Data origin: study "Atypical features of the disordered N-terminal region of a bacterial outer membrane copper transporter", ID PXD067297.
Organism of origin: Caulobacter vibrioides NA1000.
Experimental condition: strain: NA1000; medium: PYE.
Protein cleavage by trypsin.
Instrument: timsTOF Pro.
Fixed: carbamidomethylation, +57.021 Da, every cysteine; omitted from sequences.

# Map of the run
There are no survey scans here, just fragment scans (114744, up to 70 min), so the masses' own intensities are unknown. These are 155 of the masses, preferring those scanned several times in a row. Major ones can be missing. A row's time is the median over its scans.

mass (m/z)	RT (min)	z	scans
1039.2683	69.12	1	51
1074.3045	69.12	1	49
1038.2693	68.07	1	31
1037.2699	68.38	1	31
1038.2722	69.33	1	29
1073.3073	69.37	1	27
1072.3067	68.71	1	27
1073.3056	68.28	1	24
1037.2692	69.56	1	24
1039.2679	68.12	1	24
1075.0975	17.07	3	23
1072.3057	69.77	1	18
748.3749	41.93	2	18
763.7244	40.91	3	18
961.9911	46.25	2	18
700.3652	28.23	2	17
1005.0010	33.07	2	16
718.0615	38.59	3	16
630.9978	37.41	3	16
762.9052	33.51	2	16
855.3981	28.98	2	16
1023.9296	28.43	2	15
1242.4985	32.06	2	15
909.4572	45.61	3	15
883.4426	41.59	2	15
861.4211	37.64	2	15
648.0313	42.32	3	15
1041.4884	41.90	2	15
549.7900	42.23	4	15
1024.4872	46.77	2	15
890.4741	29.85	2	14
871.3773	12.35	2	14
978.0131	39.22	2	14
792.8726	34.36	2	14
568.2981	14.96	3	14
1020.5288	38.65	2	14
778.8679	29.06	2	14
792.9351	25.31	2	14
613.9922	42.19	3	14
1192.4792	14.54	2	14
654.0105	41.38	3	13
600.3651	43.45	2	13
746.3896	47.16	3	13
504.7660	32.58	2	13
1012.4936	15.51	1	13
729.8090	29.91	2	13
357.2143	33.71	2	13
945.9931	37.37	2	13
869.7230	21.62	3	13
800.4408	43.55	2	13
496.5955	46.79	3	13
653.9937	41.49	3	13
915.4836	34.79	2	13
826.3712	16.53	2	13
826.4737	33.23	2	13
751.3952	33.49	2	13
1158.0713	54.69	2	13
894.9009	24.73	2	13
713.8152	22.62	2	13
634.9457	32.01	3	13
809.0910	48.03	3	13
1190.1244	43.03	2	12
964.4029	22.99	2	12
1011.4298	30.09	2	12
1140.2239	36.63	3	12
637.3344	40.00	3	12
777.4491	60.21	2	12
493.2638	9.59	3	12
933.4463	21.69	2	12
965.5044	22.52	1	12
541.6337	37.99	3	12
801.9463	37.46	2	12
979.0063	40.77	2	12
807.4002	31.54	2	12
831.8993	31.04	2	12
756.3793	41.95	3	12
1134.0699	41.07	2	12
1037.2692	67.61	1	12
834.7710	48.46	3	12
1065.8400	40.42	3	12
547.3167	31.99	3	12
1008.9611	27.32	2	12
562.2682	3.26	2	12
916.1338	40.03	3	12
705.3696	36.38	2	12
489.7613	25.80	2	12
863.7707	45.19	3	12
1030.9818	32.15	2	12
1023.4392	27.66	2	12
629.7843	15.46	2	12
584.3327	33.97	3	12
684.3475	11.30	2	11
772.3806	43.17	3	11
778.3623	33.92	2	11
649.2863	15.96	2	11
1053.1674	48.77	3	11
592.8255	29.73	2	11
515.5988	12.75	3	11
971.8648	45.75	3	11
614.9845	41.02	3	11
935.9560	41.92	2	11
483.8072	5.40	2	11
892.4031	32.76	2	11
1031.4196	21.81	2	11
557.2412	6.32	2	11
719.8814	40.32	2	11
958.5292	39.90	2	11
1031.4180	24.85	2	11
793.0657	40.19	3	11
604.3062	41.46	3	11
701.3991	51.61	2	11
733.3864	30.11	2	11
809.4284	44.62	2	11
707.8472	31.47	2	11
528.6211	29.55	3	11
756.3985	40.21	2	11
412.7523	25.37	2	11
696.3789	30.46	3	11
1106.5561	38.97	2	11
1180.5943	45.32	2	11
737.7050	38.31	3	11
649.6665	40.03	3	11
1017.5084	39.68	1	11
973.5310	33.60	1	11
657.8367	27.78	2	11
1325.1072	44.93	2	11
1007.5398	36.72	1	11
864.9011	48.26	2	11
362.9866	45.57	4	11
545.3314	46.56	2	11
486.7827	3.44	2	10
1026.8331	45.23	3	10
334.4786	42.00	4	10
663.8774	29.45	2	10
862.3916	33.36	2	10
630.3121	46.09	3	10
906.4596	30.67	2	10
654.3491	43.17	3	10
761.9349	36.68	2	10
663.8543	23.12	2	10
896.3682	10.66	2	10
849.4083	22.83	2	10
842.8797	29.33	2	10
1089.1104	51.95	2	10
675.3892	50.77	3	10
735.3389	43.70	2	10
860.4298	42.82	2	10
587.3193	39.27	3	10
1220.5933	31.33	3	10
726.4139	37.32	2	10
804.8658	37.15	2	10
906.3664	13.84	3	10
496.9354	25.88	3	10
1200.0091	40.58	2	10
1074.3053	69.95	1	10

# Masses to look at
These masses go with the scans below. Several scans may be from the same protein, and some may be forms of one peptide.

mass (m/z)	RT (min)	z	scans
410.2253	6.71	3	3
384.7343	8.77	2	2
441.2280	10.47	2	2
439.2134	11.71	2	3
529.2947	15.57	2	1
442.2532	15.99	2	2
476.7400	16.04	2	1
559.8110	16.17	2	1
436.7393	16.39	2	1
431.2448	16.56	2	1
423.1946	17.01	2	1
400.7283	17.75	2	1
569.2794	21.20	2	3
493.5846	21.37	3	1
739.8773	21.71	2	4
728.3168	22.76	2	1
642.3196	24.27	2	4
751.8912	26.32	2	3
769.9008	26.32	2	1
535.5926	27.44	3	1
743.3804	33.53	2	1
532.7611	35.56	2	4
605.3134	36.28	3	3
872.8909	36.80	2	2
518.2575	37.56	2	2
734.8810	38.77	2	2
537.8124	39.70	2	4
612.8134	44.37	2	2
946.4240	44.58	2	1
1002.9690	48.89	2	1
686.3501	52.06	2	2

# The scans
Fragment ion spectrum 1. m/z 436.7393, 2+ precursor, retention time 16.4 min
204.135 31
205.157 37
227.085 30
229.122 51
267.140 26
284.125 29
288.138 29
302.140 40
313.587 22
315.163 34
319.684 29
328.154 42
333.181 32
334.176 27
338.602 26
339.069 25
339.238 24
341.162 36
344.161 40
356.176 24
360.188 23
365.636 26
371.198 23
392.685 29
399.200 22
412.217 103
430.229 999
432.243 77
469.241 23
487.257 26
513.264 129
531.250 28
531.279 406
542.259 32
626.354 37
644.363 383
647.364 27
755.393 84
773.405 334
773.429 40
Fragment ions: y2 +GK = 204.135, y3 +E = 333.181, y4 +P = 430.229, y5 +T = 531.279, y6 +I = 644.363, y7 +E = 773.405, b2 +VE = 229.122, y3-H2O = 315.163, y4-H2O = 412.217, y5-H2O = 513.264, y6-H2O = 626.354, y7-H2O = 755.393, internal PEG = 284.125, internal TPE = 328.154
Call: VEITPEGK, almost certain

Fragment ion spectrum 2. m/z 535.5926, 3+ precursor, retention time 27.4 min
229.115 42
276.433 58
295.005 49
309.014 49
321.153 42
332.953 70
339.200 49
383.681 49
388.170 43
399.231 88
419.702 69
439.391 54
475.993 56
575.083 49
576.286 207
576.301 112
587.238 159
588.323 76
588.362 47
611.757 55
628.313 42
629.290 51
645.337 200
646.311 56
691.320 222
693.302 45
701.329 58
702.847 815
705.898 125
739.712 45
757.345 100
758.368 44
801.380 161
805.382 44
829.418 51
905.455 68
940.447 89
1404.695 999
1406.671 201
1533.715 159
Fragment ions: y4 = 576.286, y5 +D = 691.320, y7 +TL = 905.455, y10^2+ +DRI = 645.337, y11 +D = 1404.695, y11^2+ = 702.847, y12 +E = 1533.715, b5 = 587.238, b7 +IT = 801.380, y3-NH3 = 399.231, y12-H2O^2+ = 758.368
Call: AEDDRITLDCQLR, almost certain

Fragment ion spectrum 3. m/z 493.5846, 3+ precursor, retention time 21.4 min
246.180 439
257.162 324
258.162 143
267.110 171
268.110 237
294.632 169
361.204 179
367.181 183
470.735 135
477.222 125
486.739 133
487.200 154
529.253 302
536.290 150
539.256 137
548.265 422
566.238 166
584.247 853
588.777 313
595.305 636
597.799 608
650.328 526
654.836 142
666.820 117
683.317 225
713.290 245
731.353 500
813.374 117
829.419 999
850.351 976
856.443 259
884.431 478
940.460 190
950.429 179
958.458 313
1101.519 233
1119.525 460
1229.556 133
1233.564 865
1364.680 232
Fragment ions: y2 +VK = 246.180, y3 +D = 361.204, y5 +SF = 595.305, y7 +PH = 829.419, y8 +E = 958.458, y9^2+ +H = 548.265, y10^2+ +V = 597.799, y12 +GI = 1364.680, b7 = 650.328, b9 +PH = 884.431, b12 +SFD = 1233.564, b13^2+ +V = 666.820, y8-H2O = 940.460, y8-H2O^2+ = 470.735, y9-H2O^2+ = 539.256, a9 = 856.443, internal HE = 267.110, internal PHSFD = 584.247, internal PHSFDV = 683.317
Call: GGGIVHEPHSFDVK, almost certain

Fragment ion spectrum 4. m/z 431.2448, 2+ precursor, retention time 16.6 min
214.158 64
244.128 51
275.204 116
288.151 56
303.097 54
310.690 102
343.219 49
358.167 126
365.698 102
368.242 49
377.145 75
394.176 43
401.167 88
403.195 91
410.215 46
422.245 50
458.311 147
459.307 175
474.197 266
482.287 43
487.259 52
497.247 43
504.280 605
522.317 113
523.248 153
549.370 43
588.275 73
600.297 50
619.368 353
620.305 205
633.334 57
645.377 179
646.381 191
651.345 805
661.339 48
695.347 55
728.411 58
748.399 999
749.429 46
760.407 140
Fragment ions: y2 +KK = 275.204, y5 +GGD = 504.280, y6 +F = 651.345, y7 +P = 748.399, y5-NH3 = 487.259, y5-NH3^2+ = 244.128, y6-H2O = 633.334, y7-H2O^2+ = 365.698, p-H2O^2+ = 422.245, internal FGGD = 377.145, internal PFGGD = 474.197
Call: LPFGGDKK, almost certain

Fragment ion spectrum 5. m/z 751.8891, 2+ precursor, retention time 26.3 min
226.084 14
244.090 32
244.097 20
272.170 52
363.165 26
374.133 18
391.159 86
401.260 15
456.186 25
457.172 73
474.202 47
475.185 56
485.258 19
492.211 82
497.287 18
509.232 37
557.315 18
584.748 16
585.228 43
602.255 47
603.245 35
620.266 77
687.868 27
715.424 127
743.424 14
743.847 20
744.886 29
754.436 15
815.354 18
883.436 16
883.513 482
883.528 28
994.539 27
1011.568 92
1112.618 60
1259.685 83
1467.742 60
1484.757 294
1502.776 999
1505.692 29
Fragment ions: y2 +PR = 272.170, y6 = 715.424, y8 +PA = 883.513, y9 +Q = 1011.568, y10 +T = 1112.618, y11 +F = 1259.685, y12^2+ +D = 687.868, b2 +QD = 244.090, b3 +F = 391.159, b4 +T = 492.211, b5 +Q = 620.266, y9-NH3 = 994.539, b2-H2O = 226.084, b3-NH3 = 374.133, b4-H2O = 474.202, b4-NH3 = 475.185, b5-H2O = 602.255, b5-NH3 = 603.245, a3 = 363.165, p = 1502.776
Call: QDFTQPAPFAKPR, almost certain

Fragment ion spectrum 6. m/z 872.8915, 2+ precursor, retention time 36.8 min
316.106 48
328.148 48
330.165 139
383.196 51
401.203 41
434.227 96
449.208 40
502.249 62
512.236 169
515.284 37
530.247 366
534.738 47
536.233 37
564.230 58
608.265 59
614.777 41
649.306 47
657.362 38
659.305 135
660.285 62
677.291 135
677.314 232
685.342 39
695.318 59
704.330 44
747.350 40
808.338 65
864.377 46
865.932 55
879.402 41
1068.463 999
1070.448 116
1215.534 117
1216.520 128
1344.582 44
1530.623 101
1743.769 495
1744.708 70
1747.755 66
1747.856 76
Fragment ions: y4 = 434.227, y7 +CDV = 808.338, y9 +PY = 1068.463, y9^2+ = 534.738, y10 +F = 1215.534, y10^2+ = 608.265, y11 +E = 1344.582, y13 +DA = 1530.623, b3 +TLD = 330.165, b4 +A = 401.203, b5 +E = 530.247, b6 +F = 677.314, y5-H2O = 515.284, b4-H2O = 383.196, b5-H2O = 512.236, b6-H2O = 659.305, a5 = 502.249, p-NH3^2+ = 864.377
Call: TLDAEFPYCDVETGK, almost certain

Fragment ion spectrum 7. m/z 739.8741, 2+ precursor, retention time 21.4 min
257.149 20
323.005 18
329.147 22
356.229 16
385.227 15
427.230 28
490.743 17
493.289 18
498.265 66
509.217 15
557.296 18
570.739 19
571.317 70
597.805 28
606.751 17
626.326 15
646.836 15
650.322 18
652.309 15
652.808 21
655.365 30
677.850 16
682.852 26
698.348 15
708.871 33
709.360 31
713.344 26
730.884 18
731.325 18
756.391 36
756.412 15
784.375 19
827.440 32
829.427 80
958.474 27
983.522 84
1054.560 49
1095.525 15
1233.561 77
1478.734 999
Same neutral mass as scan 3, at another charge and at about the same time. Recurring here: that scan's b7, b12, y7, y8 and y10^2+.
Fragment ions: y7 = 829.427, y8 +E = 958.474, y9 +H = 1095.525, y10^2+ +V = 597.805, y12^2+ +GI = 682.852, b7 = 650.322, b12 = 1233.561, p = 1478.734
Call: GGGIVHEPHSFDVK, highly likely

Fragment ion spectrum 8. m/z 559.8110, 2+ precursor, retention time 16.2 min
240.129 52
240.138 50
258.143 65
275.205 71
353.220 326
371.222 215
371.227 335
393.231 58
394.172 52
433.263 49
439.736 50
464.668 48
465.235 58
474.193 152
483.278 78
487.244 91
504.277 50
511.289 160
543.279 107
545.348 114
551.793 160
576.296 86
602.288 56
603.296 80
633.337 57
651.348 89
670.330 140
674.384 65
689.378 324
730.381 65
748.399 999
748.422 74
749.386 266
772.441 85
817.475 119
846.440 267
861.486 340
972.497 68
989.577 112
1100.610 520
Compared with scan 4, the neutral mass is about 257.13 Da heavier. Recurring here: scan 4's y2, y5, y6 and y7.
Fragment ions: y2 +KK = 275.205, y5 +GGD = 504.277, y6 +F = 651.348, y7 +P = 748.399, y8 +L = 861.486, y9 +K = 989.577, b2 +EK = 258.143, b3 +L = 371.227, b9 = 972.497, y5-NH3 = 487.244, y6-H2O = 633.337, y7-H2O = 730.381, b2-H2O = 240.138, b3-H2O = 353.220, internal PFGGDK = 602.288
Call: EKLPFGGDKK, almost certain

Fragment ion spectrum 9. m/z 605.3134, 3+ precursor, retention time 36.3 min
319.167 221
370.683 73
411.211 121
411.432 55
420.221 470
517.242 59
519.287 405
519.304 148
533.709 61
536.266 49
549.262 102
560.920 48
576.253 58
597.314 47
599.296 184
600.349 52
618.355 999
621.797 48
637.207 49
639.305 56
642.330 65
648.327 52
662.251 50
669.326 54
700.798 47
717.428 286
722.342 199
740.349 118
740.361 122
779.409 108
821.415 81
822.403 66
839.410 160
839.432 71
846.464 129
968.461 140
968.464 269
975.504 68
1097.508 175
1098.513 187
Fragment ions: none made
Call: unassigned

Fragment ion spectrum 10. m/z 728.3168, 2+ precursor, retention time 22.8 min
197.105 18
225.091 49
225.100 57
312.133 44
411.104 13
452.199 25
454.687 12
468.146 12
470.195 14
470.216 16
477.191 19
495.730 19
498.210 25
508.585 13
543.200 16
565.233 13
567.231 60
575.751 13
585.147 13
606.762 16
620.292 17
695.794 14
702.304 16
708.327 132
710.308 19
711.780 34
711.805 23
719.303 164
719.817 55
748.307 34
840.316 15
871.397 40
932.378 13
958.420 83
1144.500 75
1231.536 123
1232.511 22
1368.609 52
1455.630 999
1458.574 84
Fragment ions: y6 = 708.327, y7 +Y = 871.397, y8 +S = 958.420, y9 +W = 1144.500, y10 +S = 1231.536, y11 +H = 1368.609, b2 +SH = 225.100, b3 +S = 312.133, b4 +W = 498.210, b6 +SY = 748.307, b8 +PS = 932.378, b5-H2O = 567.231, a2 = 197.105, a4 = 470.216, p-H2O^2+ = 719.303, p-NH3^2+ = 719.817, p = 1455.630
Call: SHSWSYPSYEGR, almost certain

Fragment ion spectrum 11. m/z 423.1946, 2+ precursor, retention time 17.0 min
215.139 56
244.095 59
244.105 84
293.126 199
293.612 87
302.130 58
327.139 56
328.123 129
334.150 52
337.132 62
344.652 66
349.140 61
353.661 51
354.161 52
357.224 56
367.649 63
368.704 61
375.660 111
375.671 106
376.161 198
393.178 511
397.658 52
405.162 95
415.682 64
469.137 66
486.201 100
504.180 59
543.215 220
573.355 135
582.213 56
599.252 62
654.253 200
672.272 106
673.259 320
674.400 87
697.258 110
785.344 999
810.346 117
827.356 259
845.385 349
Fragment ions: none made
Call: not identified

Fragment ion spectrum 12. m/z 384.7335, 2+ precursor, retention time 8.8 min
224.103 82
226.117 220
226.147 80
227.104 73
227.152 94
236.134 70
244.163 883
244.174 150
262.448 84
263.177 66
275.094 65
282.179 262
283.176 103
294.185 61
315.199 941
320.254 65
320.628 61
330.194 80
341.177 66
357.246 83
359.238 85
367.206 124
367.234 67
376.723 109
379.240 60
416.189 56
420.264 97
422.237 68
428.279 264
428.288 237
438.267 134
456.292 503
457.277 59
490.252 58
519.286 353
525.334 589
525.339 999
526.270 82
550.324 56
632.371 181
Fragment ions: y2 +PK = 244.163, y3 +A = 315.199, y4 +I = 428.288, y5 +P = 525.339, y5^2+ = 263.177, b3 +DKP = 341.177, b2-H2O = 226.117, b2-NH3 = 227.104, internal PIA = 282.179
Call: DKPIAPK, highly likely

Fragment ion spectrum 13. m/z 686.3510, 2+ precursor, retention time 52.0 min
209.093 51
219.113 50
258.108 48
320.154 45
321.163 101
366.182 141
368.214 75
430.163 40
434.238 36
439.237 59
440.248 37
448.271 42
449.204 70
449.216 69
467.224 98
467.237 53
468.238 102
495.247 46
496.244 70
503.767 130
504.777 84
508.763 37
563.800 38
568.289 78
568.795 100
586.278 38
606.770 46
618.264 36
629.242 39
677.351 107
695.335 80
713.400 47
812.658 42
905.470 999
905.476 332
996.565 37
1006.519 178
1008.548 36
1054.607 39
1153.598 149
Fragment ions: y5 = 695.335, y7 +PL = 905.470, y8 +T = 1006.519, y8^2+ = 503.767, y9 +F = 1153.598, b2 +FA = 219.113, b3 +F = 366.182, b4 +T = 467.224, y3-NH3 = 434.238, y8-NH3^2+ = 495.247, y9-H2O^2+ = 568.289, y9-NH3^2+ = 568.795, b4-H2O = 449.216, p-H2O^2+ = 677.351
Call: FAFTPLEDYLR, highly likely

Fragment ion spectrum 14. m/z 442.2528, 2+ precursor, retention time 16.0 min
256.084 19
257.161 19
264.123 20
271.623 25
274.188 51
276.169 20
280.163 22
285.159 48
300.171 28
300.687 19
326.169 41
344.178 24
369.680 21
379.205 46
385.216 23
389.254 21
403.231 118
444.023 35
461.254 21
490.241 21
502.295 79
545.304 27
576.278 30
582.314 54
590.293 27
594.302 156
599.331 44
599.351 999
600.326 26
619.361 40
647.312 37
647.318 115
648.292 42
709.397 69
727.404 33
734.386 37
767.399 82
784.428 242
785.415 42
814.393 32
Fragment ions: y2 +VR = 274.188, y3 +E = 403.231, y4 +V = 502.295, y5 +P = 599.351, y6 +Q = 727.404, y7 +G = 784.428, b3 +VGQ = 285.159, b7 = 709.397, y3-H2O = 385.216, y5-NH3 = 582.314, y7-NH3 = 767.399, a3 = 257.161, internal PVE = 326.169
Call: VGQPVEVR, almost certain

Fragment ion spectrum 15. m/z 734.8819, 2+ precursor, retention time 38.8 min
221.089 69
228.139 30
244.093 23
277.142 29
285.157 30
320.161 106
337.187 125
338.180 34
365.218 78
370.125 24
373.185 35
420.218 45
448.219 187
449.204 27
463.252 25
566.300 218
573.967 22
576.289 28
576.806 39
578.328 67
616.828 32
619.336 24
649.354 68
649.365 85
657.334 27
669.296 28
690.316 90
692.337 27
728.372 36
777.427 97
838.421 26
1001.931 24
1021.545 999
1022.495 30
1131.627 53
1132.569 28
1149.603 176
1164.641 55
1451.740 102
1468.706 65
Fragment ions: y3 +AFK = 365.218, y5 +NV = 578.328, y6 +A = 649.365, y7 +Q = 777.427, y9 +PF = 1021.545, y10 +Q = 1149.603, b2 +YG = 221.089, b3 +V = 320.161, b4 +Q = 448.219, b6 +PF = 692.337, y10-NH3 = 1132.569, internal GVQ = 285.157, internal QPF = 373.185, internal PFQANV = 657.334
Call: YGVQPFQANVAFK, almost certain

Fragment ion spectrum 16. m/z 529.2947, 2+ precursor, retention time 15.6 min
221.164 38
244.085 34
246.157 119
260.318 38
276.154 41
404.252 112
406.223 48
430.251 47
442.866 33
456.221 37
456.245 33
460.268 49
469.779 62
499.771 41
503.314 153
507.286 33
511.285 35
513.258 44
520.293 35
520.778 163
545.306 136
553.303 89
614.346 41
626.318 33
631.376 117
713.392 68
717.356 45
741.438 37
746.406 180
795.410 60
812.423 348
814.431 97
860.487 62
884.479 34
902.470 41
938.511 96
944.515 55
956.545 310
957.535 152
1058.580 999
Fragment ions: y2 +EK = 276.154, y3 +K = 404.252, y4 +V = 503.314, y5 +Q = 631.376, y6 +D = 746.406, y7^2+ +L = 430.251, y8 +P = 956.545, b8^2+ = 456.245, y5-NH3 = 614.346, p-H2O^2+ = 520.293, p-NH3^2+ = 520.778
Call: TPLDQVKEK, almost certain

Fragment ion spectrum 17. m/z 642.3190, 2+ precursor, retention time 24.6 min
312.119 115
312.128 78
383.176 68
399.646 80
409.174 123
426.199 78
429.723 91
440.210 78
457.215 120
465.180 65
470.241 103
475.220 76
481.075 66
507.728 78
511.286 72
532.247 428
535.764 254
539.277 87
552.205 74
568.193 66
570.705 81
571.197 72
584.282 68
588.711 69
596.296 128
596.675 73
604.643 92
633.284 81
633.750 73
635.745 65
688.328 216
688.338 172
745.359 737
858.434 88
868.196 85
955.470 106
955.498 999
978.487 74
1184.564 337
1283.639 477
Fragment ions: y4 = 475.220, y5 +G = 532.247, y7 +GV = 688.338, y8 +G = 745.359, y9 +L = 858.434, y9^2+ = 429.723, y10 +P = 955.498, y11^2+ +D = 535.764, y12 +N = 1184.564, b4 = 426.199, b5 +L = 539.277, b6 +G = 596.296, y4-H2O = 457.215, y12-NH3^2+ = 584.282, b3-NH3 = 312.119, b4-NH3 = 409.174, a5 = 511.286, p = 1283.639, internal NDPL = 440.210
Call: VNDPLGGVGGQDR, almost certain

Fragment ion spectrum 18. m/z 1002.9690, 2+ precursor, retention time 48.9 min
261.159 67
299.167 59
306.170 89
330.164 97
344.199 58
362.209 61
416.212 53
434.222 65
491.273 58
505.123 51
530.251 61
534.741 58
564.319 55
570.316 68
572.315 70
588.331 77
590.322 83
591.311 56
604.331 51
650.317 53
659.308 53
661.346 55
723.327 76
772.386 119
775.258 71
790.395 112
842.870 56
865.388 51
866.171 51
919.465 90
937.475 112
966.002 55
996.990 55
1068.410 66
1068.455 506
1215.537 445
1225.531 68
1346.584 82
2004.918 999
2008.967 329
Against scan 6, the neutral mass is about 260.16 Da heavier. The peaks in common include that scan's y4, y9, y9^2+ and y10. Moved by the same mass: that scan's b3 to 590.322 (b5 here), b4 to 661.346 (b6 here), b5 to 790.395 (b7 here), b6 to 937.475 (b8 here).
Fragment ions: y4 = 434.222, y9 = 1068.455, y9^2+ = 534.741, y10 +F = 1215.537, b2 +LF = 261.159, b3 +T = 362.209, b5 +LD = 590.322, b6 +A = 661.346, b7 +E = 790.395, b8 +F = 937.475, y4-H2O = 416.212, b3-H2O = 344.199, b5-H2O = 572.315, b7-H2O = 772.386, b8-H2O = 919.465, p = 2004.918, internal TLD = 330.164
Call: LFTLDAEFPYCDVETGK, highly likely

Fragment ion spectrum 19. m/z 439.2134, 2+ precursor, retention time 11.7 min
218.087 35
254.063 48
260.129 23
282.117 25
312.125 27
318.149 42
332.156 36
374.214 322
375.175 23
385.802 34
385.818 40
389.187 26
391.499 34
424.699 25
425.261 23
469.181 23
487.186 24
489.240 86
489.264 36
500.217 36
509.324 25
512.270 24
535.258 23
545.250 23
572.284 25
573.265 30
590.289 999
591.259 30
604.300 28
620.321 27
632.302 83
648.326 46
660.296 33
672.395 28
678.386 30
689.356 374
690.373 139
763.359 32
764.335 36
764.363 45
Fragment ions: y3 +QAR = 374.214, y4 +D = 489.240, y5 +T = 590.289, y6 +V = 689.356, b4 = 389.187, y5-H2O = 572.284, y5-NH3 = 573.265
Call: GMVTDQAR, almost certain

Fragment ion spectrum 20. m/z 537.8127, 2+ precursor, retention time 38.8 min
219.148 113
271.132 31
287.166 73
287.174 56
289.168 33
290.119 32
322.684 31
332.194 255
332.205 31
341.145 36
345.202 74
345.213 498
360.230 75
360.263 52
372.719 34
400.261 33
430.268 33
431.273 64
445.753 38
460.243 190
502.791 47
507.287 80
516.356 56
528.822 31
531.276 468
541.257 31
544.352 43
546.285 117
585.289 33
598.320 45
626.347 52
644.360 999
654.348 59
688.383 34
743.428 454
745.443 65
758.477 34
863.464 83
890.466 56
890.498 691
Fragment ions: y3 +PTK = 345.213, y4 +D = 460.243, y5 +A = 531.276, y6 +I = 644.360, y6^2+ = 322.684, y7 +V = 743.428, y8 +F = 890.498, y8^2+ = 445.753, b3 +AIF = 332.194, b5 +VI = 544.352, y6-H2O = 626.347, a5 = 516.356, internal IFV = 360.230
Call: AIFVIADPTK, almost certain

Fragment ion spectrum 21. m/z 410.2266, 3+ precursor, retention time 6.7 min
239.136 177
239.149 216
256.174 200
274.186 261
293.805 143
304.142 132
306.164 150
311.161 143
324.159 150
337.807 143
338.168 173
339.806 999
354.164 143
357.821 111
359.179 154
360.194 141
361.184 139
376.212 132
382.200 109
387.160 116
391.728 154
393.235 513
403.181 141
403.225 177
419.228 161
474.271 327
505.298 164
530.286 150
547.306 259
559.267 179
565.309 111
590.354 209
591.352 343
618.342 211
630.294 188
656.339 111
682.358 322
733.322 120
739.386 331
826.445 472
Fragment ions: y2 +VR = 274.186, y3 +E = 403.225, y4 +A = 474.271, y5^2+ +H = 306.164, y6 +A = 682.358, y7 +G = 739.386, y10^2+ +RHP = 565.309, b2 +VR = 256.174, b3 +H = 393.235, b5 +PG = 547.306, b6 +A = 618.342, b8 +HA = 826.445, y7-H2O^2+ = 361.184, b2-NH3 = 239.149, b3-NH3 = 376.212, b5-NH3 = 530.286
Call: VRHPGAHAEVR, almost certain

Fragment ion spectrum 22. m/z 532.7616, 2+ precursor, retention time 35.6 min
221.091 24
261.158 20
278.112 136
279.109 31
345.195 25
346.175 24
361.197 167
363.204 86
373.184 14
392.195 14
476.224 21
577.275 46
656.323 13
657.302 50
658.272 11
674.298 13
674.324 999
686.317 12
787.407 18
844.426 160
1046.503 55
Fragment ions: y2 +WR = 361.197, y3 +D = 476.224, y4 +T = 577.275, y5 +P = 674.324, y6 +L = 787.407, y7 +G = 844.426, b2 +GY = 221.091, b3 +G = 278.112, y5-NH3 = 657.302, b4-H2O = 373.184, b7-H2O = 686.317
Call: GYGLPTDWR, almost certain

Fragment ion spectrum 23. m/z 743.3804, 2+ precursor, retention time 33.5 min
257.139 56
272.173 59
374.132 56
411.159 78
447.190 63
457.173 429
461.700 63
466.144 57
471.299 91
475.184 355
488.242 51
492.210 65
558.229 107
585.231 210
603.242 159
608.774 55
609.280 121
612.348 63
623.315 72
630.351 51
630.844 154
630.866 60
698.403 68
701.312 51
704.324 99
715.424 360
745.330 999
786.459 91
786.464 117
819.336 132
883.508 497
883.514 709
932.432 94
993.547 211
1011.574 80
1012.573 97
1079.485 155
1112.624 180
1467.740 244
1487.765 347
Against scan 5, the neutral mass is about 17.02 Da lighter. Recurring here: that scan's y2, y6, y8, y9 and y10. Moved by the same mass: scan 5's b3 to 374.132, b4 to 475.184, b5 to 603.242.
Fragment ions: y2 +PR = 272.173, y4 +AK = 471.299, y6 +PF = 715.424, y7 +A = 786.464, y8 +P = 883.514, y9 +Q = 1011.574, y10 +T = 1112.624, y11^2+ +F = 630.351, b3 +(-17.03)-QDF = 374.132, b4 +T = 475.184, b5 +Q = 603.242, y6-NH3 = 698.403, b4-H2O = 457.173, b5-H2O = 585.231, a4 = 447.190, internal DFTQ = 492.210, internal PAPFAK = 612.348, y9 M+1 = 1012.573
Call: (-17.03)-QDFTQPAPFAKPR, almost certain

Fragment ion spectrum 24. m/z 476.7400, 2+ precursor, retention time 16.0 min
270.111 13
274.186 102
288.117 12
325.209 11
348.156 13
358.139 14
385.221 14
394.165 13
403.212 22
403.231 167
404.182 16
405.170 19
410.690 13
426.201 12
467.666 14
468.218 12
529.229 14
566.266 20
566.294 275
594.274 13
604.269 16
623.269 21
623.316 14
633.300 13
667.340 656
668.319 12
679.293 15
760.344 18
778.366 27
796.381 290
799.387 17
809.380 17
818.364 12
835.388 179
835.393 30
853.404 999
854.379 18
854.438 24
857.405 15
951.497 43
Fragment ions: y2 +VR = 274.186, y3 +E = 403.231, y4 +Y = 566.294, y5 +T = 667.340, y6 +E = 796.381, y7 +G = 853.404, b6 = 679.293, b7 +V = 778.366, y3-H2O = 385.221, y7-H2O = 835.393, b7-H2O = 760.344, internal GET = 288.117
Call: VGETYEVR, almost certain

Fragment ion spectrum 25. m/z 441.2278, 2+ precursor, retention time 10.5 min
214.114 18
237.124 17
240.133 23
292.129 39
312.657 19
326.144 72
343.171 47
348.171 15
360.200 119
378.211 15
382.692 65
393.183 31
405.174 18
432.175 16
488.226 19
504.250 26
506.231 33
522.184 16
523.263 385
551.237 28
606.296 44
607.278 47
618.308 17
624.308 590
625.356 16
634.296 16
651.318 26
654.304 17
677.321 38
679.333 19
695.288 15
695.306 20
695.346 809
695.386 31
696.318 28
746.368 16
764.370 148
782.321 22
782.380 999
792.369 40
Fragment ions: y3 +QGR = 360.200, y4 +Y = 523.263, y5 +T = 624.308, y5^2+ = 312.657, y6 +A = 695.346, y6^2+ = 348.171, y7 +S = 782.380, y3-NH3 = 343.171, y4-NH3 = 506.231, y5-H2O = 606.296, y5-NH3 = 607.278, y7-H2O = 764.370, y7-H2O^2+ = 382.692, b3-H2O = 240.133, b5-H2O = 504.250, internal YQ = 292.129
Call: VSATYQGR, almost certain

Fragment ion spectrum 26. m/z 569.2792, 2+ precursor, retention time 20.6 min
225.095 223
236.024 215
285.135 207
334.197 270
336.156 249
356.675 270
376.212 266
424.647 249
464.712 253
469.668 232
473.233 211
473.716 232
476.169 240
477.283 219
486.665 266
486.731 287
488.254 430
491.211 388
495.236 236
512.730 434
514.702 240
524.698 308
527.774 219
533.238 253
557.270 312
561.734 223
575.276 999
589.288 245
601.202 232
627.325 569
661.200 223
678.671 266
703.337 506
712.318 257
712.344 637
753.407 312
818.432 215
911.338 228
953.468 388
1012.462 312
Fragment ions: y5 = 533.238, y7 +AV = 703.337, b3 +TAY = 336.156, b5-H2O = 488.254
Call: TAYVAVDADGR, highly likely

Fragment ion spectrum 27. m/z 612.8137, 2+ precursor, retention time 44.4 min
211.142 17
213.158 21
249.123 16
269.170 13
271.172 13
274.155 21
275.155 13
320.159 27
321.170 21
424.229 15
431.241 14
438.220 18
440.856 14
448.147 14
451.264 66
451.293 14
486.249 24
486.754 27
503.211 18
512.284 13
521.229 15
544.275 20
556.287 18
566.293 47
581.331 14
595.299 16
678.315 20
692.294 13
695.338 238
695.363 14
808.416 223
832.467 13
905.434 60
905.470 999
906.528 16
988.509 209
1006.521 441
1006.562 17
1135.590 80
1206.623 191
Relative to scan 13, the neutral mass is about 147.07 Da lighter. The peaks in common include scan 13's y5, y7 and y8.
Fragment ions: y3 +YLR = 451.264, y4 +D = 566.293, y5 +E = 695.338, y6 +L = 808.416, y7 +P = 905.470, y8 +T = 1006.521, b3 +AFT = 320.159, y2-NH3 = 271.172, y5-NH3 = 678.315, y8-H2O = 988.509, y9-H2O = 1135.590, b5-H2O = 512.284, internal PL = 211.142, internal FT = 249.123
Call: AFTPLEDYLR, almost certain

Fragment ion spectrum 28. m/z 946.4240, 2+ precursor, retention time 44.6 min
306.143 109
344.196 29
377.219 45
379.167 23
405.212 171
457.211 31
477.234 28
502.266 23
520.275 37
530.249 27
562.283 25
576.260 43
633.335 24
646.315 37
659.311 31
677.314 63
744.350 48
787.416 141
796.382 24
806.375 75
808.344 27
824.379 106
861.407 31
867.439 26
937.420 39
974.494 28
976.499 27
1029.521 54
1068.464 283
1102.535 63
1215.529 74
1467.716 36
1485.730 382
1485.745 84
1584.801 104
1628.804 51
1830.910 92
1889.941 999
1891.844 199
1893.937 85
Compared with scan 18, the neutral mass is about 113.09 Da lighter. Shared peaks include that scan's y9 and y10. Moved by the same mass: that scan's b5 to 477.234 (b4 here), b7 to 677.314 (b6 here), b8 to 824.379 (b7 here).
Fragment ions: y7 = 808.344, y9 +PY = 1068.464, y10 +F = 1215.529, b4 = 477.234, b6 +AE = 677.314, b7 +F = 824.379, b3-H2O = 344.196, b7-H2O = 806.375, a7 = 796.382, p-H2O^2+ = 937.420, p = 1891.844
Call: FTLDAEFPYCDVETGK, highly likely

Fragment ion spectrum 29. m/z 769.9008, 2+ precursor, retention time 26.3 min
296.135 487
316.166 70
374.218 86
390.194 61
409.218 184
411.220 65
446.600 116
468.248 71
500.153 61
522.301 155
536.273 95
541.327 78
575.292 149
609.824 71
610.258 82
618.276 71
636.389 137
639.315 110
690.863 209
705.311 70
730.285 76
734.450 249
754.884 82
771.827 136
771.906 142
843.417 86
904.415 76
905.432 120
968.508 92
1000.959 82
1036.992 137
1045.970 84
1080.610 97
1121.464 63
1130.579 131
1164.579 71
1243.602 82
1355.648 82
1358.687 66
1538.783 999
Fragment ions: y5 = 575.292, y8 +VDD = 904.415, y10 +LI = 1130.579, y12^2+ +HI = 690.863, b3 +SAH = 296.135, b4 +I = 409.218, b5 +L = 522.301, b7 +IV = 734.450, p = 1538.783
Call: SAHILIVDDNATNR, almost certain

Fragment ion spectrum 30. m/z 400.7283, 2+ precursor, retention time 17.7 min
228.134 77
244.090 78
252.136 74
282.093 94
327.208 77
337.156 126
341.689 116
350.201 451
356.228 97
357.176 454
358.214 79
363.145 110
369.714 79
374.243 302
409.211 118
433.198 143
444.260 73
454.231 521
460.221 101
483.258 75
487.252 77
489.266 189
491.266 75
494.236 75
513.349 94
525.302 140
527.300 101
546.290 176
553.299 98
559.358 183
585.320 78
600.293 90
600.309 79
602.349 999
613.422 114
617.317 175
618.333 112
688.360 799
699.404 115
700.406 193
Against scan 16, the neutral mass is about 257.13 Da lighter. Moved by the same mass: scan 16's y5 to 374.243 (y3 here), y6 to 489.266 (y4 here), y8 to 699.404 (y6 here).
Fragment ions: y3 +QVK = 374.243, y4 +D = 489.266, y5 +L = 602.349, y6 +P = 699.404, y6^2+ = 350.201, y3-H2O = 356.228, y5-NH3 = 585.320, y6-NH3^2+ = 341.689, b4-H2O = 409.211, internal LDQ = 357.176, internal PLDQ = 454.231, internal PLDQV = 553.299
Call: TPLDQVK, almost certain

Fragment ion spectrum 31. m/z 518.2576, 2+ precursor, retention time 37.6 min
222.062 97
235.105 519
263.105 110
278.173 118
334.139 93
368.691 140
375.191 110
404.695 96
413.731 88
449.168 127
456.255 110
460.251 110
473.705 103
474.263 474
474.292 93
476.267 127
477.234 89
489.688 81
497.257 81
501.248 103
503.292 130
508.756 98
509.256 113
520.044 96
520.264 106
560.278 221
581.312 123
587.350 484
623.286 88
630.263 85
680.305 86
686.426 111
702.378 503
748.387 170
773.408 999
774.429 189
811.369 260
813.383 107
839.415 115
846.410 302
Fragment ions: y4 = 474.263, y5 +L = 587.350, y6 +D = 702.378, y7 +A = 773.408, b2 +DF = 263.105, b3 +A = 334.139, b4 +D = 449.168, y4-H2O = 456.255, a2 = 235.105, p-H2O^2+ = 509.256
Call: DFADLVEAR, almost certain

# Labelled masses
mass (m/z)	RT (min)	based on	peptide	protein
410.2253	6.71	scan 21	VRHPGAHAEVR	sufD
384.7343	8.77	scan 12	DKPIAPK	Cobalt-zinc-cadmium resistance protein czcB (A0A0H3CAR0)
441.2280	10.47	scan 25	VSATYQGR	Cobalt-zinc-cadmium resistance protein czcB (A0A0H3CAR0)
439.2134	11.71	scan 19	GMVTDQAR	sufD
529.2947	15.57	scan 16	TPLDQVKEK	DUF1353 domain-containing protein (A0A0H3C324)
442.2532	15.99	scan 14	VGQPVEVR	Cobalt-zinc-cadmium resistance protein czcB (A0A0H3CAR0)
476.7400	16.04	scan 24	VGETYEVR	Cobalt-zinc-cadmium resistance protein czcB (A0A0H3CAR0)
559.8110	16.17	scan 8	EKLPFGGDKK	DUF1353 domain-containing protein (A0A0H3C324)
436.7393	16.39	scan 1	VEITPEGK	Cobalt-zinc-cadmium resistance protein czcB (A0A0H3CAR0)
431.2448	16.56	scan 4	LPFGGDKK	DUF1353 domain-containing protein (A0A0H3C324)
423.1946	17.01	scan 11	unknown	-
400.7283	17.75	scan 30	TPLDQVK	DUF1353 domain-containing protein (A0A0H3C324)
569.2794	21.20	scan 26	TAYVAVDADGR	CBS pair-family sensor histidine kinase/receiver domain protein (A0A0H3CCV4)
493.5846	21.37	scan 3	GGGIVHEPHSFDVK	Cobalt-zinc-cadmium resistance protein czcB (A0A0H3CAR0)
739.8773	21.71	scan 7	GGGIVHEPHSFDVK	Cobalt-zinc-cadmium resistance protein czcB (A0A0H3CAR0)
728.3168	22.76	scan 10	SHSWSYPSYEGR	Cobalt-zinc-cadmium resistance protein czcB (A0A0H3CAR0)
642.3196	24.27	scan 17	VNDPLGGVGGQDR	CBS pair-family sensor histidine kinase/receiver domain protein (A0A0H3CCV4)
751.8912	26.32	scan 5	QDFTQPAPFAKPR	DUF1353 domain-containing protein (A0A0H3C324)
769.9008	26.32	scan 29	SAHILIVDDNATNR	CBS pair-family sensor histidine kinase/receiver domain protein (A0A0H3CCV4)
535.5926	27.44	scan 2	AEDDRITLDCQLR	CBS pair-family sensor histidine kinase/receiver domain protein (A0A0H3CCV4)
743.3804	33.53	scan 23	(-17.03)-QDFTQPAPFAKPR	DUF1353 domain-containing protein (A0A0H3C324)
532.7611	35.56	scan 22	GYGLPTDWR	DUF1353 domain-containing protein (A0A0H3C324)
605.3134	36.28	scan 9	unknown	-
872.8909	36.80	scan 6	TLDAEFPYCDVETGK	DUF1353 domain-containing protein (A0A0H3C324)
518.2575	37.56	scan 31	DFADLVEAR	CBS pair-family sensor histidine kinase/receiver domain protein (A0A0H3CCV4)
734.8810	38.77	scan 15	YGVQPFQANVAFK	DUF1353 domain-containing protein (A0A0H3C324)
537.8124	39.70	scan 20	AIFVIADPTK	Cobalt-zinc-cadmium resistance protein czcB (A0A0H3CAR0)
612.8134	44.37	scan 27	AFTPLEDYLR	Cobalt-zinc-cadmium resistance protein czcB (A0A0H3CAR0)
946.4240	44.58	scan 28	FTLDAEFPYCDVETGK	DUF1353 domain-containing protein (A0A0H3C324)
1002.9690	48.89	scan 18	LFTLDAEFPYCDVETGK	DUF1353 domain-containing protein (A0A0H3C324)
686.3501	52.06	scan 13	FAFTPLEDYLR	Cobalt-zinc-cadmium resistance protein czcB (A0A0H3CAR0)

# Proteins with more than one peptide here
- Scans 1, 3, 7, 10, 12, 13, 14, 20, 24, 25 and 27: 10 peptides of Cobalt-zinc-cadmium resistance protein czcB (CCNA_02472, A0A0H3CAR0). These scans cover residues 83-89, 107-151, 184-191, 256-265, 282-289 and 368-375 of its 420 residues.
- Scans 2, 17, 26, 29 and 31: 5 peptides of CBS pair-family sensor histidine kinase/receiver domain protein (CCNA_03265, A0A0H3CCV4). These scans cover residues 103-113, 214-222, 280-292, 306-318 and 379-392 of its 510 residues.
- Scans 4, 5, 6, 8, 15, 16, 18, 22, 23, 28 and 30: 10 peptides of DUF1353 domain-containing protein (CCNA_00218, A0A0H3C324). These scans cover residues 63-79, 141-153, 162-170, 177-189 and 231-247 of its 248 residues.
- Scans 19 and 21: 2 peptides of FeS assembly protein SufD (sufD, A0A0H3C7S9). These scans cover residues 179-189 and 223-230 of its 342 residues.